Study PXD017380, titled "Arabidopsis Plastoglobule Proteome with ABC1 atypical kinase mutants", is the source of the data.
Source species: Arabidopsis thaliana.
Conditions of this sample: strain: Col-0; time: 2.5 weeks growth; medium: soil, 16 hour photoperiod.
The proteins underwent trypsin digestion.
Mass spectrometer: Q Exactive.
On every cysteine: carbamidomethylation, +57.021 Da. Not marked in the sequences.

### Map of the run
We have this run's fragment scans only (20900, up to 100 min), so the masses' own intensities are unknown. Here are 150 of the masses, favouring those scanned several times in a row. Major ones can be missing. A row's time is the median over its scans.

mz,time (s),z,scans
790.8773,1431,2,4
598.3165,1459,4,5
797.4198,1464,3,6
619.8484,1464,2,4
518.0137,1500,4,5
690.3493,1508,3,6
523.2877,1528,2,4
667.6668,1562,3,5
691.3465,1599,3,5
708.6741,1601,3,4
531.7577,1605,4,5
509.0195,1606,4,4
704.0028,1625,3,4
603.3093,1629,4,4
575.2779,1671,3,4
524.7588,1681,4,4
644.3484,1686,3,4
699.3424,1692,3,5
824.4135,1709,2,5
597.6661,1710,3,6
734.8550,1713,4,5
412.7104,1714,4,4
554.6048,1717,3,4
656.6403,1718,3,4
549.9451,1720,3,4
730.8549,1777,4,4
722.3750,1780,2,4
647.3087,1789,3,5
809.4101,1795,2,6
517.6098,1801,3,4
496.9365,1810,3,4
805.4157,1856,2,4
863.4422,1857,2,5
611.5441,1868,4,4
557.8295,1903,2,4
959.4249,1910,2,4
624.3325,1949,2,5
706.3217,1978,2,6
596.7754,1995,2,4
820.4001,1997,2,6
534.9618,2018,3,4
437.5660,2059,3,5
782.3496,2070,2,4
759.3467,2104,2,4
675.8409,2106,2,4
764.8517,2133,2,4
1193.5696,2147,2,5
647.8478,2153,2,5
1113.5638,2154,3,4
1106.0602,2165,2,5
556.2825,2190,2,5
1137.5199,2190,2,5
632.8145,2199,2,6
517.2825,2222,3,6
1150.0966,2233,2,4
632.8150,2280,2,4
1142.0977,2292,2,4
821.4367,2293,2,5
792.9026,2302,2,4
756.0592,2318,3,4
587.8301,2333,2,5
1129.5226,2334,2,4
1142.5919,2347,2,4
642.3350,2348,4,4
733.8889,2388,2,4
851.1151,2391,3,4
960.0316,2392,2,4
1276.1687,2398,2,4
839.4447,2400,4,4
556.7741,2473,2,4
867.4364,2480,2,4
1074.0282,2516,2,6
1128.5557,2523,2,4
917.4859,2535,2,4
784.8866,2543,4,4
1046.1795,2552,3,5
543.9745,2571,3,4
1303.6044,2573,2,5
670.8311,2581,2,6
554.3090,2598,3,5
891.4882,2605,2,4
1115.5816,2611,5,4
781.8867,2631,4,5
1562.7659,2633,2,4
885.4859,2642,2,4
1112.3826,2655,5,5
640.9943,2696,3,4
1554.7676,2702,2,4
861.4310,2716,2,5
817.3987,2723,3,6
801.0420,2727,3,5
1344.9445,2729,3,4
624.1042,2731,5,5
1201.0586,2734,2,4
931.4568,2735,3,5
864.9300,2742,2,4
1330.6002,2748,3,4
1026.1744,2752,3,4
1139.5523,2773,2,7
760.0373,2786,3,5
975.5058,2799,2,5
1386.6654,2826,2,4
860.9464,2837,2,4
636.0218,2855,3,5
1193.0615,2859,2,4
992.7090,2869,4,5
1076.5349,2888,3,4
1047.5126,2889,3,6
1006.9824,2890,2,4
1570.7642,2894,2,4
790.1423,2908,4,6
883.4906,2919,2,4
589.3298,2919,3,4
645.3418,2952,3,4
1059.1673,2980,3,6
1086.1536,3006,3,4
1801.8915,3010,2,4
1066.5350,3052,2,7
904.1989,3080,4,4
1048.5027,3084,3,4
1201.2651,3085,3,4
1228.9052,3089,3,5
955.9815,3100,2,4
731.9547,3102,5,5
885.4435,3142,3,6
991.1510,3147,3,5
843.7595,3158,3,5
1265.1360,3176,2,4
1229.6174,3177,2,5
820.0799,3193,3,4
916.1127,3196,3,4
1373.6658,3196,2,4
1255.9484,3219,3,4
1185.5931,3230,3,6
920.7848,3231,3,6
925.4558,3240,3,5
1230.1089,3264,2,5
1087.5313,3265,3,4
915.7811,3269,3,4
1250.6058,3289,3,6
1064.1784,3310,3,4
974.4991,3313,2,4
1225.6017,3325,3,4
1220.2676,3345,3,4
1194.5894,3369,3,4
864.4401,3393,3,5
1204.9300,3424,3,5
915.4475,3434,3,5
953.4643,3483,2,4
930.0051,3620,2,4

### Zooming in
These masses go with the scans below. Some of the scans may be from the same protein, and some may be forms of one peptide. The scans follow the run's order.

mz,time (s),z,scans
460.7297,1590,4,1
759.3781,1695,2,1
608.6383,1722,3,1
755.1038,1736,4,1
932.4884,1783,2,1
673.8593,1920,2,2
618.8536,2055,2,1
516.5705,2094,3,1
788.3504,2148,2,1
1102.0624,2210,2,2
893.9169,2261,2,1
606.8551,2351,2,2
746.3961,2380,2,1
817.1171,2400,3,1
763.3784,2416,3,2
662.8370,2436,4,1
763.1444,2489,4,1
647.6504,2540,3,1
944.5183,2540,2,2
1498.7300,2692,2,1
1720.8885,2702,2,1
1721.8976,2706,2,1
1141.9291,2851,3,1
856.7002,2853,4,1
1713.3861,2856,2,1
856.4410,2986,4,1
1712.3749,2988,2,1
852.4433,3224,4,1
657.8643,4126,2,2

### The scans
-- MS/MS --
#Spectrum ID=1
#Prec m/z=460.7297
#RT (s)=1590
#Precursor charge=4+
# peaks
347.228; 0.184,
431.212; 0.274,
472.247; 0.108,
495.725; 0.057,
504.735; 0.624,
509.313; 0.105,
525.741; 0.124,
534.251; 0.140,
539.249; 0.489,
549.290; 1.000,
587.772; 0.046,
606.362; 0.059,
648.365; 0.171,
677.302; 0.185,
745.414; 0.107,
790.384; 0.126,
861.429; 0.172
Ions assigned:
  347.228 y3
  549.290 y5
  648.365 y6
  745.414 y7
  677.302 b6
  790.384 b7
  861.429 b8
  431.212 b8 2+
  504.735 b9 2+
  495.725 b9-H2O 2+
  539.249 b10-H2O 2+
  587.772 b11-H2O 2+
Putative peptide: SDSIHHIAM[Oxidation]SPVSDSLK, 99%

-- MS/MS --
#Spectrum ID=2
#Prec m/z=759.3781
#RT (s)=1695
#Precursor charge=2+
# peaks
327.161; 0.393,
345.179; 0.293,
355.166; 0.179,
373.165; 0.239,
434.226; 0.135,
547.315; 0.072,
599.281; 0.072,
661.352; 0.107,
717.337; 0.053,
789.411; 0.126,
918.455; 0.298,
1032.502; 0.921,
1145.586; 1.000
Ions assigned:
  434.226 y4
  547.315 y5
  661.352 y6
  789.411 y7
  918.455 y8
  1032.502 y9
  1145.586 y10
  345.179 y3-H2O
  355.166 b4-H2O
Putative peptide: ESGVINEQNLAESK, 50%; alternatively ESGVINEQNIAESK, 50%

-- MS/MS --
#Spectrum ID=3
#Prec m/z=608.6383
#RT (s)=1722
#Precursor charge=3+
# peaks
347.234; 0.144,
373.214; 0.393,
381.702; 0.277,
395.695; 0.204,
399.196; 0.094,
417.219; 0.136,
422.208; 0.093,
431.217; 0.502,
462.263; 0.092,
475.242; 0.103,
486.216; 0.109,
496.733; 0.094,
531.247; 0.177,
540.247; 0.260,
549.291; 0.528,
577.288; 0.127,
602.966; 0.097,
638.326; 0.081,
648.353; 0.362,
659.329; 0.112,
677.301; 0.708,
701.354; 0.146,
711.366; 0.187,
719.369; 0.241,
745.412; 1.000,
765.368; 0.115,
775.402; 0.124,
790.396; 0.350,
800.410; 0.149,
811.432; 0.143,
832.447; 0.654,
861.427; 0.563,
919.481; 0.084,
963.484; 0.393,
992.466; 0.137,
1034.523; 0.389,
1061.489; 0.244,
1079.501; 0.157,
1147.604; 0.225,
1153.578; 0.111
Compared with scan 1, the neutral mass is about 16.00 Da lighter. Shared peaks include that scan's b6, b7, b8, b8 2+, y3, y5, y6 and y7. Shifted by that mass, divided by the ion's charge: that scan's b9 2+ to 496.733.
Ions assigned:
  347.234 y3
  462.263 y4
  549.291 y5
  648.353 y6
  745.412 y7
  373.214 y7 2+
  832.447 y8
  963.484 y9
  1034.523 y10
  1147.604 y11
  711.366 y13 2+
  811.432 y15 2+
  540.247 b5
  677.301 b6
  790.396 b7
  395.695 b7 2+
  861.427 b8
  431.217 b8 2+
  992.466 b9
  496.733 b9 2+
  1079.501 b10
  638.326 b12 2+
  422.208 b8-H2O 2+
  1061.489 b10-H2O
  531.247 b10-H2O 2+
  602.966 prec-NH3 3+
  475.242 internal SIHH
Putative peptide: SDSIHHIAMSPVSDSLK, 99%

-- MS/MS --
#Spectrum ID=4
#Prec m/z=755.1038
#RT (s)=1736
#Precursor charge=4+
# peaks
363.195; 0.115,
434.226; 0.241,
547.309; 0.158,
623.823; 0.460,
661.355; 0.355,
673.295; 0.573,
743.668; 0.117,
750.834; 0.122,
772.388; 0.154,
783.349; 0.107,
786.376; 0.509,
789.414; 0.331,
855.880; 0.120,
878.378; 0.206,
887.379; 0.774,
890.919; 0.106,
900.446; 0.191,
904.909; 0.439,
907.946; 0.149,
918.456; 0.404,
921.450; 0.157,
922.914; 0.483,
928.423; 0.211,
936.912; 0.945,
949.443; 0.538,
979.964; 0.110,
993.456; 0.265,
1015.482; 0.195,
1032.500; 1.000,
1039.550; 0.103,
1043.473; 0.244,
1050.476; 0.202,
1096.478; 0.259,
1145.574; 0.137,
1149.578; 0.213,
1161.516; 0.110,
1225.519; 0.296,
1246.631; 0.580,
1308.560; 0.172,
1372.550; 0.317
Ions assigned:
  434.226 y4
  547.309 y5
  661.355 y6
  789.414 y7
  918.456 y8
  1032.500 y9
  1145.574 y10
  673.295 b6
  786.376 b7
  949.443 b8
  1096.478 b9
  1225.519 b10
  1372.550 b11
  750.834 b12 2+
  887.379 b15 2+
  936.912 b16 2+
  993.456 b17 2+
  1050.476 b18 2+
  743.668 b19 3+
  772.388 y7-NH3
  900.446 y8-H2O
  1015.482 y9-NH3
  1161.516 b10-CH4SO
  1308.560 b11-CH4SO
  878.378 b15-H2O 2+
  921.450 a8
Putative peptide: TREGNDLYM[Oxidation]EM[Oxidation]KESGVINEQNLAESK, 50%; alternatively TREGNDLYM[Oxidation]EM[Oxidation]KESGVINEQNIAESK, 50%

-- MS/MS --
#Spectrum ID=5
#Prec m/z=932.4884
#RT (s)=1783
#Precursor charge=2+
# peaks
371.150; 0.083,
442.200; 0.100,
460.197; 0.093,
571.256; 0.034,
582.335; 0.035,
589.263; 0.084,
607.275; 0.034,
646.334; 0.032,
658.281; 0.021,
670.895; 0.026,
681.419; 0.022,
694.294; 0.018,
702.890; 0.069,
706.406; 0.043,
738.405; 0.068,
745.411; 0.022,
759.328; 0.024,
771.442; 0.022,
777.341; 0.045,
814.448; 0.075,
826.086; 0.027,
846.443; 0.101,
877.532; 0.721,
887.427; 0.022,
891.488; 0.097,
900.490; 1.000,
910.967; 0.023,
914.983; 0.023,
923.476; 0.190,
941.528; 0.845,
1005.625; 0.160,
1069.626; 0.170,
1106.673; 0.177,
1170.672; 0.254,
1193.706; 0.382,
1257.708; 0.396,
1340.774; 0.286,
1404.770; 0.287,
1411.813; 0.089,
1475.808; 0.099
Ions assigned:
  646.334 y5
  745.411 y6
  941.528 y8
  1069.626 y9
  1170.672 y10
  1257.708 y11
  1404.770 y12
  702.890 y12 2+
  1475.808 y13
  738.405 y13 2+
  846.443 y15 2+
  460.197 b5
  607.275 b6
  694.294 b7
  582.335 y5-CH4SO
  877.532 y8-CH4SO
  1005.625 y9-CH4SO
  1106.673 y10-CH4SO
  1193.706 y11-CH4SO
  1340.774 y12-CH4SO
  1411.813 y13-CH4SO
  706.406 y13-CH4SO 2+
  814.448 y15-CH4SO 2+
  371.150 b4-H2O
  442.200 b5-H2O
  589.263 b6-H2O
  777.341 b8-H2O
  900.490 prec-CH4SO 2+
  923.476 prec-H2O 2+
Putative peptide: TASEAFSTKPVVM[Oxidation]INPR, 99%

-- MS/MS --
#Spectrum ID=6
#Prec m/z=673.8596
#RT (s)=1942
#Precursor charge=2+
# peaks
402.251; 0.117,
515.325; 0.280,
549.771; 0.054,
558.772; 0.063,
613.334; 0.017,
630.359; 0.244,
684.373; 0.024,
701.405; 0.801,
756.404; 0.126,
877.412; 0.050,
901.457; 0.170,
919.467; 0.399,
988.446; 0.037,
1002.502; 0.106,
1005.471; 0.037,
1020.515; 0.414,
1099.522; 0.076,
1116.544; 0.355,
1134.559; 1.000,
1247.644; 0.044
Ions assigned:
  402.251 y3
  630.359 y5
  919.467 y7
  1020.515 y8
  1134.559 y9
  1247.644 y10
  613.334 y5-NH3
  684.373 y6-NH3
  901.457 y7-H2O
  1002.502 y8-H2O
  1116.544 y9-H2O
  558.772 y9-H2O 2+
Putative peptide: VINTW[Dioxidation]ADIINR, 90%

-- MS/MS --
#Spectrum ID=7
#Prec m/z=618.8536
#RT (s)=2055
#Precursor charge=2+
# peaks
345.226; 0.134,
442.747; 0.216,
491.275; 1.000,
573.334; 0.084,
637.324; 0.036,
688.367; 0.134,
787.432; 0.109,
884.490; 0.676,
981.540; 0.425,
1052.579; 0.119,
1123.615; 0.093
Ions assigned:
  345.226 y3
  573.334 y5
  688.367 y6
  787.432 y7
  884.490 y8
  442.747 y8 2+
  981.540 y9
  491.275 y9 2+
  1052.579 y10
  1123.615 y11
  637.324 internal PPVDID
Putative peptide: IAAPPVDIDGIR, 99%

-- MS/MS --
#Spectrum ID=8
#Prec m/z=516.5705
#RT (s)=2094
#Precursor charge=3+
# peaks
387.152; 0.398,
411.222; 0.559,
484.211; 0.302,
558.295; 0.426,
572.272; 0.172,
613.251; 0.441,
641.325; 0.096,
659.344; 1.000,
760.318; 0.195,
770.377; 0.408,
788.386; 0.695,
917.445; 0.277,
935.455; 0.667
Ions assigned:
  411.222 y3
  558.295 y4
  659.344 y5
  788.386 y6
  935.455 y7
  387.152 b4
  484.211 b5
  613.251 b6
  760.318 b7
  770.377 y6-H2O
  917.445 y7-H2O
  572.272 y9-H2O 2+
Putative peptide: AAEDPEFETFYTK, 99%

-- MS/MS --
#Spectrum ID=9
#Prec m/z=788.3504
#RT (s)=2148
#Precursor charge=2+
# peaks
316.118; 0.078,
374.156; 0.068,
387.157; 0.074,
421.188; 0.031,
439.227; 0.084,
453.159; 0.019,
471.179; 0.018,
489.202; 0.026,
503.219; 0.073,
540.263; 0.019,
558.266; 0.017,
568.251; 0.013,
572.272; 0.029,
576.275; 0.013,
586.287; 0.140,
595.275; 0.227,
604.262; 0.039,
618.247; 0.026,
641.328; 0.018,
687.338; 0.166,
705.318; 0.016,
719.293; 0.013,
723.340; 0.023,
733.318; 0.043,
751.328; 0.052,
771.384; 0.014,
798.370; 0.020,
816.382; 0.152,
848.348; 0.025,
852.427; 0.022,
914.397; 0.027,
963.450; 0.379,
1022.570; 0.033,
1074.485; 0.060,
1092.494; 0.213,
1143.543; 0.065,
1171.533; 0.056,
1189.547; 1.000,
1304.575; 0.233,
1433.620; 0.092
Relative to scan 8, the neutral mass is about 28.00 Da heavier. Shared peaks include that scan's b4. Shifted by that mass: that scan's y4 to 586.287, y5 to 687.338, y6 to 816.382, y7 to 963.450.
Ions assigned:
  586.287 y4
  687.338 y5
  816.382 y6
  963.450 y7
  1092.494 y8
  1189.547 y9
  595.275 y9 2+
  1304.575 y10
  1433.620 y11
  387.157 b4
  798.370 y6-H2O
  1074.485 y8-H2O
  1171.533 y9-H2O
  316.118 internal AED
  489.202 internal DPEF
  503.219 internal PEFE
  604.262 internal PEFET
  751.328 internal PEFETF
Putative peptide: AAEDPEFETFYT[Formyl]K, 85%

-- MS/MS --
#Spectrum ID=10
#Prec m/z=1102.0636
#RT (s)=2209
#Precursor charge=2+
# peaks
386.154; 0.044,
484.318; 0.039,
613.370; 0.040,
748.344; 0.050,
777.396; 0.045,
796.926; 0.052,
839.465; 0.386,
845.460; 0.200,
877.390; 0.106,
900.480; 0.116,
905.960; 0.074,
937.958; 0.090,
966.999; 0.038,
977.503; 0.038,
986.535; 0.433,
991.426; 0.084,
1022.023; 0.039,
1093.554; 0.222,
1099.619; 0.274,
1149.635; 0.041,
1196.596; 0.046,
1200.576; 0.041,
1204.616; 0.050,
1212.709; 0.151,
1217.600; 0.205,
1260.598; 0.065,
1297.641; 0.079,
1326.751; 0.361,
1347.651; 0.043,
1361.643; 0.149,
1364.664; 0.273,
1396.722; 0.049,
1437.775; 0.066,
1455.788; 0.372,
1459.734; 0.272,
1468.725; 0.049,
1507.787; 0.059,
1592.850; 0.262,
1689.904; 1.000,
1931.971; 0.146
Ions assigned:
  613.370 y5
  839.465 y7
  986.535 y8
  1099.619 y9
  1212.709 y10
  1326.751 y11
  1455.788 y12
  1592.850 y13
  796.926 y13 2+
  1689.904 y14
  845.460 y14 2+
  966.999 y16 2+
  748.344 b7
  877.390 b8
  991.426 b9
  1217.600 b11
  1364.664 b12
  1931.971 b17
  1437.775 y12-H2O
  900.480 y15-H2O 2+
  1022.023 y17-H2O 2+
  1200.576 b11-NH3
  1347.651 b12-NH3
  1093.554 prec-NH3 2+
Putative peptide: AAQDQPHENLIFPEEVLPR, 99%

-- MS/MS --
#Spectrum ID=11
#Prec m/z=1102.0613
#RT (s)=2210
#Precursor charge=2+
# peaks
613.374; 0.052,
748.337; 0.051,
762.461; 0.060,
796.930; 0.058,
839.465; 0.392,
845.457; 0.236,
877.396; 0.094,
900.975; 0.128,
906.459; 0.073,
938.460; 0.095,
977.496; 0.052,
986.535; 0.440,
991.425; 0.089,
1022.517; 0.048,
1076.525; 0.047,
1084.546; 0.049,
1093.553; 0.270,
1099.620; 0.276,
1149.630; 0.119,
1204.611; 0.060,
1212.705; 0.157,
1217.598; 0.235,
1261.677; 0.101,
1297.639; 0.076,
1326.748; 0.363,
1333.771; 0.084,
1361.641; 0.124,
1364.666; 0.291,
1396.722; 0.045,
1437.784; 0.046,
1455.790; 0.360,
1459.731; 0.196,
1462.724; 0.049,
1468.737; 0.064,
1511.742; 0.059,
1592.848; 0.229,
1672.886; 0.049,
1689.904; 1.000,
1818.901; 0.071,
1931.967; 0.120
The same precursor as scan 10 and at about the same time. The peaks in common include scan 10's y9, y10, y11, y12, y13, y13 2+, y14 and y14 2+.
Ions assigned:
  613.374 y5
  839.465 y7
  986.535 y8
  1099.620 y9
  1212.705 y10
  1326.748 y11
  1455.790 y12
  1592.848 y13
  796.930 y13 2+
  1689.904 y14
  845.457 y14 2+
  748.337 b7
  991.425 b9
  1217.598 b11
  1364.666 b12
  1931.967 b17
  1437.784 y12-H2O
  1672.886 y14-NH3
  900.975 y15-NH3 2+
  1022.517 y17-NH3 2+
  1093.553 prec-NH3 2+
Putative peptide: AAQDQPHENLIFPEEVLPR, 99%

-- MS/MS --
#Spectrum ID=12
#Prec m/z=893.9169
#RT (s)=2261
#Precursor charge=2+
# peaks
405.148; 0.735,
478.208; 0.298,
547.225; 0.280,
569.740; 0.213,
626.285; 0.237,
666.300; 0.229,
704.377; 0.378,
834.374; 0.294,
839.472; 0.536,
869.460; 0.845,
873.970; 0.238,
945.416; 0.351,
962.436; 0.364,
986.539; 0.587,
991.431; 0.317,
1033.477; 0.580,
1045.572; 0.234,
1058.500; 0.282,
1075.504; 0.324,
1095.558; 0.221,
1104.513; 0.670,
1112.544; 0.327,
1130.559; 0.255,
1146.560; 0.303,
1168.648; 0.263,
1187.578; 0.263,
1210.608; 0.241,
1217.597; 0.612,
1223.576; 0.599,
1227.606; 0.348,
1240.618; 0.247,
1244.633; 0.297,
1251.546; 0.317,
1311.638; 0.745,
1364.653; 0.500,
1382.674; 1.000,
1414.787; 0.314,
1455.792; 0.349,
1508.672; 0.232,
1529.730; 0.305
Ions assigned:
  869.460 y7
  1112.544 y9
  1240.618 y10
  1311.638 y11
  1382.674 y12
  1529.730 y13
  547.225 b5
  1508.672 b13
  1223.576 y10-NH3
  1364.653 y12-H2O
  478.208 internal DQPH
  704.377 internal PHENLI
Putative peptide: AWM[Oxidation]AAQDQPHENLIF, 75%; alternatively AW[Oxidation]MAAQDQPHENLIF, 20%

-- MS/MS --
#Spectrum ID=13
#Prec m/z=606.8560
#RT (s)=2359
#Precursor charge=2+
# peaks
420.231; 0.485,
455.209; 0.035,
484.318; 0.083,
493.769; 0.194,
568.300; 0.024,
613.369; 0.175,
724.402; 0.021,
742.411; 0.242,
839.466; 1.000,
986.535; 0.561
Relative to scan 11, the neutral mass is about 990.41 Da lighter. The peaks in common include that scan's y5, y7 and y8.
Ions assigned:
  484.318 y4
  613.369 y5
  742.411 y6
  839.466 y7
  420.231 y7 2+
  986.535 y8
  493.769 y8 2+
  724.402 y6-H2O
  568.300 internal PEEVL
Putative peptide: LIFPEEVLPR, 99%

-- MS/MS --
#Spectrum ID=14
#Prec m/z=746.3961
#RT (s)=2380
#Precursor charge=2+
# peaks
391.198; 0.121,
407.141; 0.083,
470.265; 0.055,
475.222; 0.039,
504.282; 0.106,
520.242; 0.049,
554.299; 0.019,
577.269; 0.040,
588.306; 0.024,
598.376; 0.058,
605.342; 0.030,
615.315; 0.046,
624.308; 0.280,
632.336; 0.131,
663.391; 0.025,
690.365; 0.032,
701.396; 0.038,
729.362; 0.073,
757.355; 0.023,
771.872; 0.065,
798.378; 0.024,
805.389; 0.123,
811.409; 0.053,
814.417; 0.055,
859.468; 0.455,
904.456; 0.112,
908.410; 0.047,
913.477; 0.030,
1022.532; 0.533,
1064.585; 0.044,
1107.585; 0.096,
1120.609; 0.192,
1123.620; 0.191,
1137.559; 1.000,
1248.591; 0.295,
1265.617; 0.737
Ions assigned:
  391.198 y3
  504.282 y4
  632.336 y5
  859.468 y7
  1022.532 y8
  1137.559 y9
  1265.617 y10
  470.265 b4
  729.362 y6-NH3
  1248.591 y10-NH3
  624.308 y10-H2O 2+
  615.315 b5-H2O
  520.242 internal LQDY
Putative peptide: LLQDYINQLESR, 99%

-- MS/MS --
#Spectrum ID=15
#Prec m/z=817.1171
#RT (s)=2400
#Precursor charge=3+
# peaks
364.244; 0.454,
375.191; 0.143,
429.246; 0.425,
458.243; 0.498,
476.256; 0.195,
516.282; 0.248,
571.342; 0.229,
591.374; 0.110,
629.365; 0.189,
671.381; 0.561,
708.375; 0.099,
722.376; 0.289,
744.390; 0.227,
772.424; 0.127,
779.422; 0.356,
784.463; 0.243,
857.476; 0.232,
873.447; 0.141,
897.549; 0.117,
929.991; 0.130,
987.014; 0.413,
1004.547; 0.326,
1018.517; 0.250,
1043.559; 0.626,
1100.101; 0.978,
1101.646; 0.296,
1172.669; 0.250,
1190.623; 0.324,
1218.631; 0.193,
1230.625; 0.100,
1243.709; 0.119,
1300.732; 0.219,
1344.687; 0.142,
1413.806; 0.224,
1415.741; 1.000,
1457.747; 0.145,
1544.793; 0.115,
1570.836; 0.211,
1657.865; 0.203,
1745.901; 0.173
Ions assigned:
  429.246 y4
  516.282 y5
  629.365 y6
  744.390 y7
  857.476 y8
  1004.547 y9
  1190.623 y10
  1415.741 y12
  708.375 y12 2+
  772.424 y13 2+
  1745.901 y15
  873.447 y15 2+
  929.991 y16 2+
  987.014 y17 2+
  1043.559 y18 2+
  1100.101 y19 2+
  779.422 y20 3+
  591.374 b5
Putative peptide: IHLINLSDKPQWFLDISPQGK, 99%

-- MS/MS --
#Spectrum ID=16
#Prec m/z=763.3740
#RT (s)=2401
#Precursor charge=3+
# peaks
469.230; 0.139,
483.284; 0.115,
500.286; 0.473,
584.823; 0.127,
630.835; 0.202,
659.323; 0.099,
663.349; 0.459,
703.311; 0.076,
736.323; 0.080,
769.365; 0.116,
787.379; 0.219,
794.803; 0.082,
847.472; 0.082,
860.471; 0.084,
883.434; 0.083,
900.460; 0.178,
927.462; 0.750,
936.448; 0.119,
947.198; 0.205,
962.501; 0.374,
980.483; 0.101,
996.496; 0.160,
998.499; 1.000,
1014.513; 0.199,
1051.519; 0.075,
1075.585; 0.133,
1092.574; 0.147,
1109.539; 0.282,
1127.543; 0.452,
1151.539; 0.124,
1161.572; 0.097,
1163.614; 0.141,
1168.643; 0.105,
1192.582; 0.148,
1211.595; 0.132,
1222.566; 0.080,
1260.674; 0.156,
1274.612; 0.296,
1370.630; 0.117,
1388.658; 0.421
Ions assigned:
  500.286 y4
  663.349 y5
  927.462 y7
  998.499 y8
  1127.543 y9
  1274.612 y10
  1388.658 y11
  659.323 b6
  787.379 b7
  900.460 b8
  1014.513 b9
  1161.572 b10
  980.483 y8-H2O
  1109.539 y9-H2O
  769.365 b7-H2O
  883.434 b8-NH3
  996.496 b9-H2O
Putative peptide: LSCLGQQINFEAYTYPVER, 99%

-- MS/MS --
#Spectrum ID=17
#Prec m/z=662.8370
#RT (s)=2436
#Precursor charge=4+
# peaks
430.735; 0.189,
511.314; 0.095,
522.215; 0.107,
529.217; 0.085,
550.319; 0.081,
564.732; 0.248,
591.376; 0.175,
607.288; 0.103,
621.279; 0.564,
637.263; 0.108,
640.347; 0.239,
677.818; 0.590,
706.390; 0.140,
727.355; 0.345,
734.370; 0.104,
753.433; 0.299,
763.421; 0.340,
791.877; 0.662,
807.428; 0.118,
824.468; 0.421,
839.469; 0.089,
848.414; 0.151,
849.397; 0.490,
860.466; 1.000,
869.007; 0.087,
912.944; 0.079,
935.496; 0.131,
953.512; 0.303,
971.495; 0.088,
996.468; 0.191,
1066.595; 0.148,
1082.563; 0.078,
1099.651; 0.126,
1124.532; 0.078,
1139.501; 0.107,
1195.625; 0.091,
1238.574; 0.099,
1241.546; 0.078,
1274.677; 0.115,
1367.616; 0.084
Ions assigned:
  640.347 y5
  753.433 y6
  824.468 y7
  953.512 y8
  1066.595 y9
  1195.625 y10
  529.217 b10 2+
  564.732 b11 2+
  1241.546 b12
  621.279 b12 2+
  677.818 b13 2+
  727.355 b14 2+
  791.877 b15 2+
  848.414 b16 2+
  912.944 b17 2+
  935.496 y8-H2O
Putative peptide: SKDSNDGSEHALLVELEALENHLK, 90%

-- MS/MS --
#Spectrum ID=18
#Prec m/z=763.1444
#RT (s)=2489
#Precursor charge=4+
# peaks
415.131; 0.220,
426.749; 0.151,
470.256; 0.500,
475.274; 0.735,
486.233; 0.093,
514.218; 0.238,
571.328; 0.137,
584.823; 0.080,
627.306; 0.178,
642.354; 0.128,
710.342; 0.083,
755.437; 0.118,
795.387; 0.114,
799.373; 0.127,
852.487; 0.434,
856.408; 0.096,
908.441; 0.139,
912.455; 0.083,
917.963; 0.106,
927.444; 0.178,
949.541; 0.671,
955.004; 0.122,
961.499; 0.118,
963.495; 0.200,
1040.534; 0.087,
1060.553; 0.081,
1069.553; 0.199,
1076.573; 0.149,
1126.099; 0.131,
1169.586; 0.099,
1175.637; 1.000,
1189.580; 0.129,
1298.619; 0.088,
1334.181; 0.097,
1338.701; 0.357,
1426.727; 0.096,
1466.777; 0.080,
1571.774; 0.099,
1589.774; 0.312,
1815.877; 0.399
Ions assigned:
  470.256 y4
  642.354 y6
  755.437 y7
  852.487 y8
  426.749 y8 2+
  949.541 y9
  475.274 y9 2+
  1175.637 y11
  1338.701 y12
  1466.777 y13
  955.004 y17 2+
  1069.553 y19 2+
  1126.099 y20 2+
  1334.181 y24 2+
  799.373 b7
  912.455 b8
  1060.553 y10-H2O
  514.218 internal PDSDV
  627.306 internal PDSDVI
Putative peptide: WVPDSDVITQALEEKYPEPPLATPPEK, 90%

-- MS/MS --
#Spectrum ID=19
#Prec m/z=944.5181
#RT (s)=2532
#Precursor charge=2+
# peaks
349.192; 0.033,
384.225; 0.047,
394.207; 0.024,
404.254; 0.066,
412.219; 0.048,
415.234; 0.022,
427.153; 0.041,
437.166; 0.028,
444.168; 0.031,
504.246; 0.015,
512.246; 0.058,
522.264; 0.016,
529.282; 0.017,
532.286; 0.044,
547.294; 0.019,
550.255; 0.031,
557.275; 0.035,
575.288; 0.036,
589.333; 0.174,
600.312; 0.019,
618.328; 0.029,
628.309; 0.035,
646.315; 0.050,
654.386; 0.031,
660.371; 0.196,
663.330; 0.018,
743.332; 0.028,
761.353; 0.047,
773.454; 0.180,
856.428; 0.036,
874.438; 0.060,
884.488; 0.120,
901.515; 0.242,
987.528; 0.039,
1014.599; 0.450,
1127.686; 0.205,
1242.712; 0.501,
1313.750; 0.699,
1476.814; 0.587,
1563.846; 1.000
Ions assigned:
  404.254 y4
  589.333 y6
  660.371 y7
  773.454 y8
  901.515 y9
  1014.599 y10
  1127.686 y11
  1242.712 y12
  1313.750 y13
  1476.814 y14
  1563.846 y15
  412.219 b5
  575.288 b6
  761.353 b8
  874.438 b9
  987.528 b10
  884.488 y9-NH3
  394.207 b5-H2O
  557.275 b6-H2O
  628.309 b7-H2O
  856.428 b9-H2O
  384.225 a5
  547.294 a6
  437.166 internal SYAD
Putative peptide: GGPISYADIIQLAGQSAVK, 99%

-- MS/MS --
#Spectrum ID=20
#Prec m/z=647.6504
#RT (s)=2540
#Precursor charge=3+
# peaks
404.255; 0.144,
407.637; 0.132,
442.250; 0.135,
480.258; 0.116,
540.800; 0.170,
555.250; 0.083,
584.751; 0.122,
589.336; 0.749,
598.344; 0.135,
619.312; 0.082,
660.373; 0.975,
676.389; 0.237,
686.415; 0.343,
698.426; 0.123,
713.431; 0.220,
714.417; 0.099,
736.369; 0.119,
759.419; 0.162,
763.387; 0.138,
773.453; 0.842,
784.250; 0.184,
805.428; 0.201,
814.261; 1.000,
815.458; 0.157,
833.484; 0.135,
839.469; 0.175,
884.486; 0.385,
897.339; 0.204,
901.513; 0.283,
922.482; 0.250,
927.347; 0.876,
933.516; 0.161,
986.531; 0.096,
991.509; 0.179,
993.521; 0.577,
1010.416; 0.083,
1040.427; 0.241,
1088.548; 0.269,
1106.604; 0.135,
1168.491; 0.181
Ions assigned:
  404.255 y4
  589.336 y6
  660.373 y7
  773.453 y8
  901.513 y9
  814.261 b8
  927.347 b9
  1040.427 b10
  1168.491 b11
  884.486 y9-NH3
  442.250 y9-H2O 2+
Putative peptide: GGPISYADIIQLAGQSAVK + an iron(III) ion in place of three protons (+52.911 Da) (site open), 40%

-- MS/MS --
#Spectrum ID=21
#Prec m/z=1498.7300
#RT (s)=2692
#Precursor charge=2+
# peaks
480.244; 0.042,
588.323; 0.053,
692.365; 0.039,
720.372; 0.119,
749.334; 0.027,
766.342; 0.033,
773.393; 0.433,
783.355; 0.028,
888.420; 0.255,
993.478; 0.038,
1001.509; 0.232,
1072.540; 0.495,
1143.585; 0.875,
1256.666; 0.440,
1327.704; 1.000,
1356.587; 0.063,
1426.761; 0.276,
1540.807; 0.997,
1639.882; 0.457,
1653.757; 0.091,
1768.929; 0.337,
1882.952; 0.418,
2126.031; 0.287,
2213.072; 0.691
Ions assigned:
  773.393 y7
  888.420 y8
  1001.509 y9
  1072.540 y10
  1143.585 y11
  1256.666 y12
  1327.704 y13
  1426.761 y14
  1540.807 y15
  1639.882 y16
  1768.929 y17
  1882.952 y18
  2126.031 y20
  2213.072 y21
  783.355 b7
Putative peptide: GFGFVQM[Oxidation]SNENEVNVAIAALDGQNLEGR isolated at M+1, 90%

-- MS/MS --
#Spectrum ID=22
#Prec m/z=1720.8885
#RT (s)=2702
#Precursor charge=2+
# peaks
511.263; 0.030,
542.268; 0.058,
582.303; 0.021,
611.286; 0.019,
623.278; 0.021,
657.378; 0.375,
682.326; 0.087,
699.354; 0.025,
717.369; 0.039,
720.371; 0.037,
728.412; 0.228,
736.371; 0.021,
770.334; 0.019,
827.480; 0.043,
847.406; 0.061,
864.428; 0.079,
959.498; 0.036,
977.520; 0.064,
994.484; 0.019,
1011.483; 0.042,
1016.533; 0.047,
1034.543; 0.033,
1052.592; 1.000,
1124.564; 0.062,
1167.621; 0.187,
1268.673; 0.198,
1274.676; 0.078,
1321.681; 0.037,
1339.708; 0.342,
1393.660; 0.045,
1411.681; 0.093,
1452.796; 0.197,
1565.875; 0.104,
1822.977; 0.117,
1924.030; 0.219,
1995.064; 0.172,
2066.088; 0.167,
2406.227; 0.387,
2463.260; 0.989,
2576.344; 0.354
Ions assigned:
  657.378 y5
  728.412 y6
  827.480 y7
  1052.592 y9
  1167.621 y10
  1268.673 y11
  1339.708 y12
  1452.796 y13
  1565.875 y14
  1822.977 y16
  1924.030 y17
  1995.064 y18
  2066.088 y19
  2406.227 y22
  2463.260 y23
  2576.344 y24
  717.369 b7
  864.428 b8
  977.520 b9
  1034.543 b10
  1321.681 y12-H2O
  542.268 b5-NH3
  699.354 b7-H2O
  847.406 b8-NH3
  959.498 b9-H2O
  1016.533 b10-H2O
Putative peptide: QLAVM[Oxidation]SAFLGPDQAATEQLLATDPQVAPWVQK isolated at M+1, 99%

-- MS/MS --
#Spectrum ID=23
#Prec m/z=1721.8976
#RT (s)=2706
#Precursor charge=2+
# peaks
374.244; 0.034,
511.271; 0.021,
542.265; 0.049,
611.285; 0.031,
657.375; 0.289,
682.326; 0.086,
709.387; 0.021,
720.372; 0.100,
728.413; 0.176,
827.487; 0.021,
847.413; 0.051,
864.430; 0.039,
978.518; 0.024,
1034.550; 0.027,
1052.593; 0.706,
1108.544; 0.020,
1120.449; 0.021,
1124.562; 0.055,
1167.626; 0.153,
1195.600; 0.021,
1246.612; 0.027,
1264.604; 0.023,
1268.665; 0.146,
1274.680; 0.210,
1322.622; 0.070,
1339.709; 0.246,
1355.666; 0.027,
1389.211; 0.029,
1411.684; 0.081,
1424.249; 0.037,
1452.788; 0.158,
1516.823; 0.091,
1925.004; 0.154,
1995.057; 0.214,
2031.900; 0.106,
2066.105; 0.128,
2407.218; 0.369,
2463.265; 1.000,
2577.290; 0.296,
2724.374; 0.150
Ions assigned:
  374.244 y3
  657.375 y5
  728.413 y6
  827.487 y7
  1052.593 y9
  1167.626 y10
  1268.665 y11
  1339.709 y12
  1452.788 y13
  1995.057 y18
  2066.105 y19
  2463.265 y23
  864.430 b8
  1034.550 b10
  1246.612 b12
  1389.211 y26-NH3 2+
  542.265 b5-NH3
  847.413 b8-NH3
  511.271 internal PWVQ
Putative peptide: QLAVM[Oxidation]SAFLGPDQAATEQLLATDPQVAPWVQK isolated at M+3, 90%

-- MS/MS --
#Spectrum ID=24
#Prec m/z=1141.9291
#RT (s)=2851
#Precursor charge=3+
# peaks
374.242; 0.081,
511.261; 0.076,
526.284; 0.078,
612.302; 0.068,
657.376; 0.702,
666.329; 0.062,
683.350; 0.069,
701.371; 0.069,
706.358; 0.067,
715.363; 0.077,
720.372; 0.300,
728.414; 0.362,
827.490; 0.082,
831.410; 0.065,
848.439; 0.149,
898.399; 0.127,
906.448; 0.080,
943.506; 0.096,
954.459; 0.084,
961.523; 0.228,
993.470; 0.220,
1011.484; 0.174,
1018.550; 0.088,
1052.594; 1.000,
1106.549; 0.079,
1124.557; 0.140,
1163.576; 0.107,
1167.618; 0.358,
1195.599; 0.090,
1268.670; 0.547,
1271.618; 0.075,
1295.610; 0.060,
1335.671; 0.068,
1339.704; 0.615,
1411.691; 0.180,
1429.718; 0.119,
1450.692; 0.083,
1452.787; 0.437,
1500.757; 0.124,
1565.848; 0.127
Ions assigned:
  374.242 y3
  657.376 y5
  728.414 y6
  827.490 y7
  1052.594 y9
  1167.618 y10
  1268.670 y11
  1339.704 y12
  1452.787 y13
  701.371 b7
  848.439 b8
  961.523 b9
  1018.550 b10
  1429.718 b14
  1500.757 b15
  683.350 b7-H2O
  831.410 b8-NH3
  943.506 b9-H2O
  1411.691 b14-H2O
Putative peptide: QLAVMSAFLGPDQAATEQLLATDPQVAPWVQK, 99%

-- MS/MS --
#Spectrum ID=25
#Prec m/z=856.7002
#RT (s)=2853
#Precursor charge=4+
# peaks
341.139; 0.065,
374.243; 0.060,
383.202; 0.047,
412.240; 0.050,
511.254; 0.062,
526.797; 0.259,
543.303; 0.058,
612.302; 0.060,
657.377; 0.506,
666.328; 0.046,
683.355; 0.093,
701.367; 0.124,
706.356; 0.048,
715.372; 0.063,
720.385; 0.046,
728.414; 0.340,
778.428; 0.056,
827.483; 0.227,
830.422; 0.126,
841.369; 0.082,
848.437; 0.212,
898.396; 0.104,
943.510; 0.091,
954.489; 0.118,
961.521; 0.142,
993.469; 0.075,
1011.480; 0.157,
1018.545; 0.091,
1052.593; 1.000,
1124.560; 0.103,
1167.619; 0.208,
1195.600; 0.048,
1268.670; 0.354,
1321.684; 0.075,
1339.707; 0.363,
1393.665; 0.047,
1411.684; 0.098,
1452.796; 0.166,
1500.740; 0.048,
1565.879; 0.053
The same neutral mass as scan 24, in a different charge state and at about the same time. Recurring here: scan 24's y5, y6, y7, y9, y10, y11, y12 and y13.
Ions assigned:
  374.243 y3
  657.377 y5
  728.414 y6
  827.483 y7
  1052.593 y9
  526.797 y9 2+
  1167.619 y10
  1268.670 y11
  1339.707 y12
  1452.796 y13
  1565.879 y14
  543.303 b5
  701.367 b7
  848.437 b8
  961.521 b9
  1018.545 b10
  1500.740 b15
  1321.684 y12-H2O
  683.355 b7-H2O
  830.422 b8-H2O
  943.510 b9-H2O
Putative peptide: QLAVMSAFLGPDQAATEQLLATDPQVAPWVQK, 99%

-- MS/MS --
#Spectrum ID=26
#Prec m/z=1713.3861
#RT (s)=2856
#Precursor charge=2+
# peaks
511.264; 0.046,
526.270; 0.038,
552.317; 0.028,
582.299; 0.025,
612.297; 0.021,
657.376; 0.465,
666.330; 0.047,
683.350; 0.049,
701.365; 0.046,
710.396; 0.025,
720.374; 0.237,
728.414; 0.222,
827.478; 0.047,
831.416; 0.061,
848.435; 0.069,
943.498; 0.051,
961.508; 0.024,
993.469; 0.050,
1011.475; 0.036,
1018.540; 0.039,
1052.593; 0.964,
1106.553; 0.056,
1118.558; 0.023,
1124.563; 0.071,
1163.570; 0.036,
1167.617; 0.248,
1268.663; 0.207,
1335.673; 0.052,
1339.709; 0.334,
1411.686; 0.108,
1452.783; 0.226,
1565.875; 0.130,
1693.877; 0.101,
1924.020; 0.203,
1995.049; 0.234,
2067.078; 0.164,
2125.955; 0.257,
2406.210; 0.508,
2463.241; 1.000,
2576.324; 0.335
Ions assigned:
  657.376 y5
  728.414 y6
  827.478 y7
  1052.593 y9
  1167.617 y10
  1268.663 y11
  1339.709 y12
  1452.783 y13
  1565.875 y14
  1924.020 y17
  1995.049 y18
  2406.210 y22
  2463.241 y23
  2576.324 y24
  701.365 b7
  848.435 b8
  961.508 b9
  1018.540 b10
  526.270 b5-NH3
  683.350 b7-H2O
  831.416 b8-NH3
  943.498 b9-H2O
  1411.686 b14-H2O
  2067.078 b20-H2O
  511.264 internal PWVQ
Putative peptide: QLAVMSAFLGPDQAATEQLLATDPQVAPWVQK isolated at M+2, 90%

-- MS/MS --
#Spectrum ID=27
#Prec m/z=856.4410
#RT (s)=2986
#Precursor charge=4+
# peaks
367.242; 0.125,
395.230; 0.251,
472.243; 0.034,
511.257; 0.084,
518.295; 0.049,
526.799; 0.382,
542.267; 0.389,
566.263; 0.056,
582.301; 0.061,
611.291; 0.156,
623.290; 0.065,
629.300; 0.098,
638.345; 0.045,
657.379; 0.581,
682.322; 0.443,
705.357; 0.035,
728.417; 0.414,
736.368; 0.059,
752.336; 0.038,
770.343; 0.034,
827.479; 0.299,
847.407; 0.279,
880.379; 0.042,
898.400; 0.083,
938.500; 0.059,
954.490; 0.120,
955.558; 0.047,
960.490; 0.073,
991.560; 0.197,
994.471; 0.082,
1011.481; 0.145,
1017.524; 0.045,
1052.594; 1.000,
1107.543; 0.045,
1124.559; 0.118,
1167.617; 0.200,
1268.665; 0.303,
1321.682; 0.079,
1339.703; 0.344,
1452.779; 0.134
Relative to scan 24, this peptide measures about 1.03 Da lighter. The peaks in common include scan 24's y5, y6, y7, y9, y10, y11, y12 and y13. Shifted by that mass: scan 24's b8 to 847.407, b9 to 960.490, b10 to 1017.524.
Ions assigned:
  657.379 y5
  728.417 y6
  827.479 y7
  1052.594 y9
  526.799 y9 2+
  1167.617 y10
  1268.665 y11
  1339.703 y12
  1452.779 y13
  395.230 b4
  542.267 b5
  629.300 b6
  847.407 b8
  960.490 b9
  1017.524 b10
  938.500 y8-NH3
  1321.682 y12-H2O
  611.291 b6-H2O
  682.322 b7-H2O
  472.243 internal TEQL
Putative peptide: [Gln->pyro-Glu]-QLAVM[Oxidation]SAFLGPDQAATEQLLATDPQVAPWVQK, 90%

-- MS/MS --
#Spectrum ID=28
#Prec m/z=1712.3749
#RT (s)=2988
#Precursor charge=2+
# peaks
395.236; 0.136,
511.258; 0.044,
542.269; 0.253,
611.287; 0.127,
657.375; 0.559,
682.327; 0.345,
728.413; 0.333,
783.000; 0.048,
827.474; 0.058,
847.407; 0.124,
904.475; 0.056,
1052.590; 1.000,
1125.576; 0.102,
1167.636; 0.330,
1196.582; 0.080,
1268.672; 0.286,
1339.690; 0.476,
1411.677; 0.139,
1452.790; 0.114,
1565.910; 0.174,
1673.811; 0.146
Same neutral mass as scan 24, at another charge, but 2 min later. Recurring here: that scan's y5, y6, y7, y9, y10, y11, y12 and y13.
Ions assigned:
  657.375 y5
  728.413 y6
  827.474 y7
  1052.590 y9
  1167.636 y10
  1268.672 y11
  1339.690 y12
  1452.790 y13
  395.236 b4-NH3
Putative peptide: QLAVMSAFLGPDQAATEQLLATDPQVAPWVQK, 90%

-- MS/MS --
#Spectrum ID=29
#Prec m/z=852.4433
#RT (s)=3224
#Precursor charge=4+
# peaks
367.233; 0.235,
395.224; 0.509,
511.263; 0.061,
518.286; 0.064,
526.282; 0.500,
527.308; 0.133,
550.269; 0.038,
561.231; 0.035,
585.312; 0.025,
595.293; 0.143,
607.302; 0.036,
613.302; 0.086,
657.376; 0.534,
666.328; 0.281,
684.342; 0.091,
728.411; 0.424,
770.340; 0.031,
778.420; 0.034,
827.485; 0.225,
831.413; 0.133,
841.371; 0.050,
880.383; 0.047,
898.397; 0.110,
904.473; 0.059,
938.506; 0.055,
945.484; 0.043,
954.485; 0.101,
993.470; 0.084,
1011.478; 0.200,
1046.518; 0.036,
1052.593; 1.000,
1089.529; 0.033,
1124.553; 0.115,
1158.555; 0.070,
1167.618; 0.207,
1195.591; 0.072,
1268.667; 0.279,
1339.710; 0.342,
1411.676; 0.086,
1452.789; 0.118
Against scan 27, the neutral mass is about 15.99 Da lighter. The peaks in common include that scan's y5, y6, y7, y9, y10, y11, y12 and y13. Shifted by that mass: scan 27's b6 to 613.302, b8 to 831.413.
Ions assigned:
  657.376 y5
  728.411 y6
  827.485 y7
  1052.593 y9
  1167.618 y10
  1268.667 y11
  1339.710 y12
  1452.789 y13
  395.224 b4
  613.302 b6
  684.342 b7
  831.413 b8
  938.506 y8-NH3
  518.286 y9-NH3 2+
  595.293 b6-H2O
  666.328 b7-H2O
  1195.591 b12-H2O
  367.233 a4
  585.312 a6
Putative peptide: [Gln->pyro-Glu]-QLAVMSAFLGPDQAATEQLLATDPQVAPWVQK, 90%

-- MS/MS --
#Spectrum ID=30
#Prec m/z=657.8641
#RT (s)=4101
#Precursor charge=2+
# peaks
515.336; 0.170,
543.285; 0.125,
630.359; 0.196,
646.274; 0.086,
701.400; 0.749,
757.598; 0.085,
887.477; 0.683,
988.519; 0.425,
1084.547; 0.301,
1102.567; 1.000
Relative to scan 6, the neutral mass is about 31.99 Da lighter. Shared peaks include that scan's y5. Shifted by that mass: that scan's y7 to 887.477, y8 to 988.519, y9 to 1102.567.
Ions assigned:
  515.336 y4
  630.359 y5
  701.400 y6
  887.477 y7
  988.519 y8
  1102.567 y9
  1084.547 y9-H2O
Putative peptide: VINTWADIINR, 99%

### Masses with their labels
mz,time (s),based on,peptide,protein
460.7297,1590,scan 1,SDSIHHIAM[Oxidation]SPVSDSLK,hypothetical protein (A0A384KMG1)
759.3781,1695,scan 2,ESGVINEQNLAESK (I or L uncertain),atpB
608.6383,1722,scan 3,SDSIHHIAMSPVSDSLK,hypothetical protein (A0A384KMG1)
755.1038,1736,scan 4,TREGNDLYM[Oxidation]EM[Oxidation]KESGVINEQNLAESK (I or L uncertain),atpB
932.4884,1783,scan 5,TASEAFSTKPVVM[Oxidation]INPR,hypothetical protein (A0A384KMG1)
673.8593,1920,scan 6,VINTW[Dioxidation]ADIINR,psbA
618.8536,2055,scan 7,IAAPPVDIDGIR,psbA
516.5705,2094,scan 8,AAEDPEFETFYTK,psbD
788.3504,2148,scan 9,AAEDPEFETFYT[Formyl]K,psbD
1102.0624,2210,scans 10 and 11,AAQDQPHENLIFPEEVLPR,psbD
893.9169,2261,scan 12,AWM[Oxidation]AAQDQPHENLIF (site uncertain),psbD
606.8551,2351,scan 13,LIFPEEVLPR,psbD
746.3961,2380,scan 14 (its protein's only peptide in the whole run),LLQDYINQLESR,Homer protein (A0A178UWF6) (rests on one peptide)
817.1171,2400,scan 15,IHLINLSDKPQWFLDISPQGK,DHAR1
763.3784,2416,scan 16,LSCLGQQINFEAYTYPVER,TL29
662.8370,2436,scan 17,SKDSNDGSEHALLVELEALENHLK,DHAR1
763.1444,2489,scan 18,WVPDSDVITQALEEKYPEPPLATPPEK,Valyl-tRNA synthetase (A0A7G2F850)
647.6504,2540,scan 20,"GGPISYADIIQLAGQSAVK plus an iron(III) ion in place of three protons (+52.911 Da), site not determined (only a guess)","TL29, if the peptide is right"
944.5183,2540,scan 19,GGPISYADIIQLAGQSAVK,TL29
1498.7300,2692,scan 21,GFGFVQM[Oxidation]SNENEVNVAIAALDGQNLEGR isolated at M+1,CP31B
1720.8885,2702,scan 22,QLAVM[Oxidation]SAFLGPDQAATEQLLATDPQVAPWVQK isolated at M+1,TL29
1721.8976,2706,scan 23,QLAVM[Oxidation]SAFLGPDQAATEQLLATDPQVAPWVQK isolated at M+3,TL29
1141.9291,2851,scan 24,QLAVMSAFLGPDQAATEQLLATDPQVAPWVQK,TL29
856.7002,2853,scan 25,QLAVMSAFLGPDQAATEQLLATDPQVAPWVQK,TL29
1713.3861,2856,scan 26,QLAVMSAFLGPDQAATEQLLATDPQVAPWVQK isolated at M+2,TL29
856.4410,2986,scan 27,[Gln->pyro-Glu]-QLAVM[Oxidation]SAFLGPDQAATEQLLATDPQVAPWVQK,TL29
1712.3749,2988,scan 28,QLAVMSAFLGPDQAATEQLLATDPQVAPWVQK,TL29
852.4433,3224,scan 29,[Gln->pyro-Glu]-QLAVMSAFLGPDQAATEQLLATDPQVAPWVQK,TL29
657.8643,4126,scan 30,VINTWADIINR,psbA

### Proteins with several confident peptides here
- Scans 1, 3 and 5: 2 peptides of hypothetical protein (At3g20680, A0A384KMG1). These scans cover residues 169-185 and 209-225 of its 338 residues.
- Scans 2 and 4: 2 peptides of ATP synthase subunit beta, chloroplastic (atpB, P19366). These scans cover residues 206-231 of its 498 residues.
- Scans 6, 7 and 30: 2 peptides of Photosystem II protein D1 (psbA, P83755). These scans cover residues 53-64 and 313-323 of its 353 residues.
- Scans 8, 9, 10, 11, 12 and 13: 4 peptides of Photosystem II D2 protein (psbD, P56761). These scans cover residues 306-318 and 328-349 of its 353 residues.
- Scans 15 and 17: 2 peptides of Glutathione S-transferase DHAR1, mitochondrial (DHAR1, Q9FWR4). These scans cover residues 39-59 and 112-135 of its 213 residues.
- Scans 16, 19, 22, 23, 24, 25, 26, 27, 28 and 29: 3 peptides of Thylakoid lumenal 29 kDa protein, chloroplastic (TL29, P82281). These scans cover residues 174-192, 268-299 and 323-341 of its 349 residues. Scan 20 may belong here too.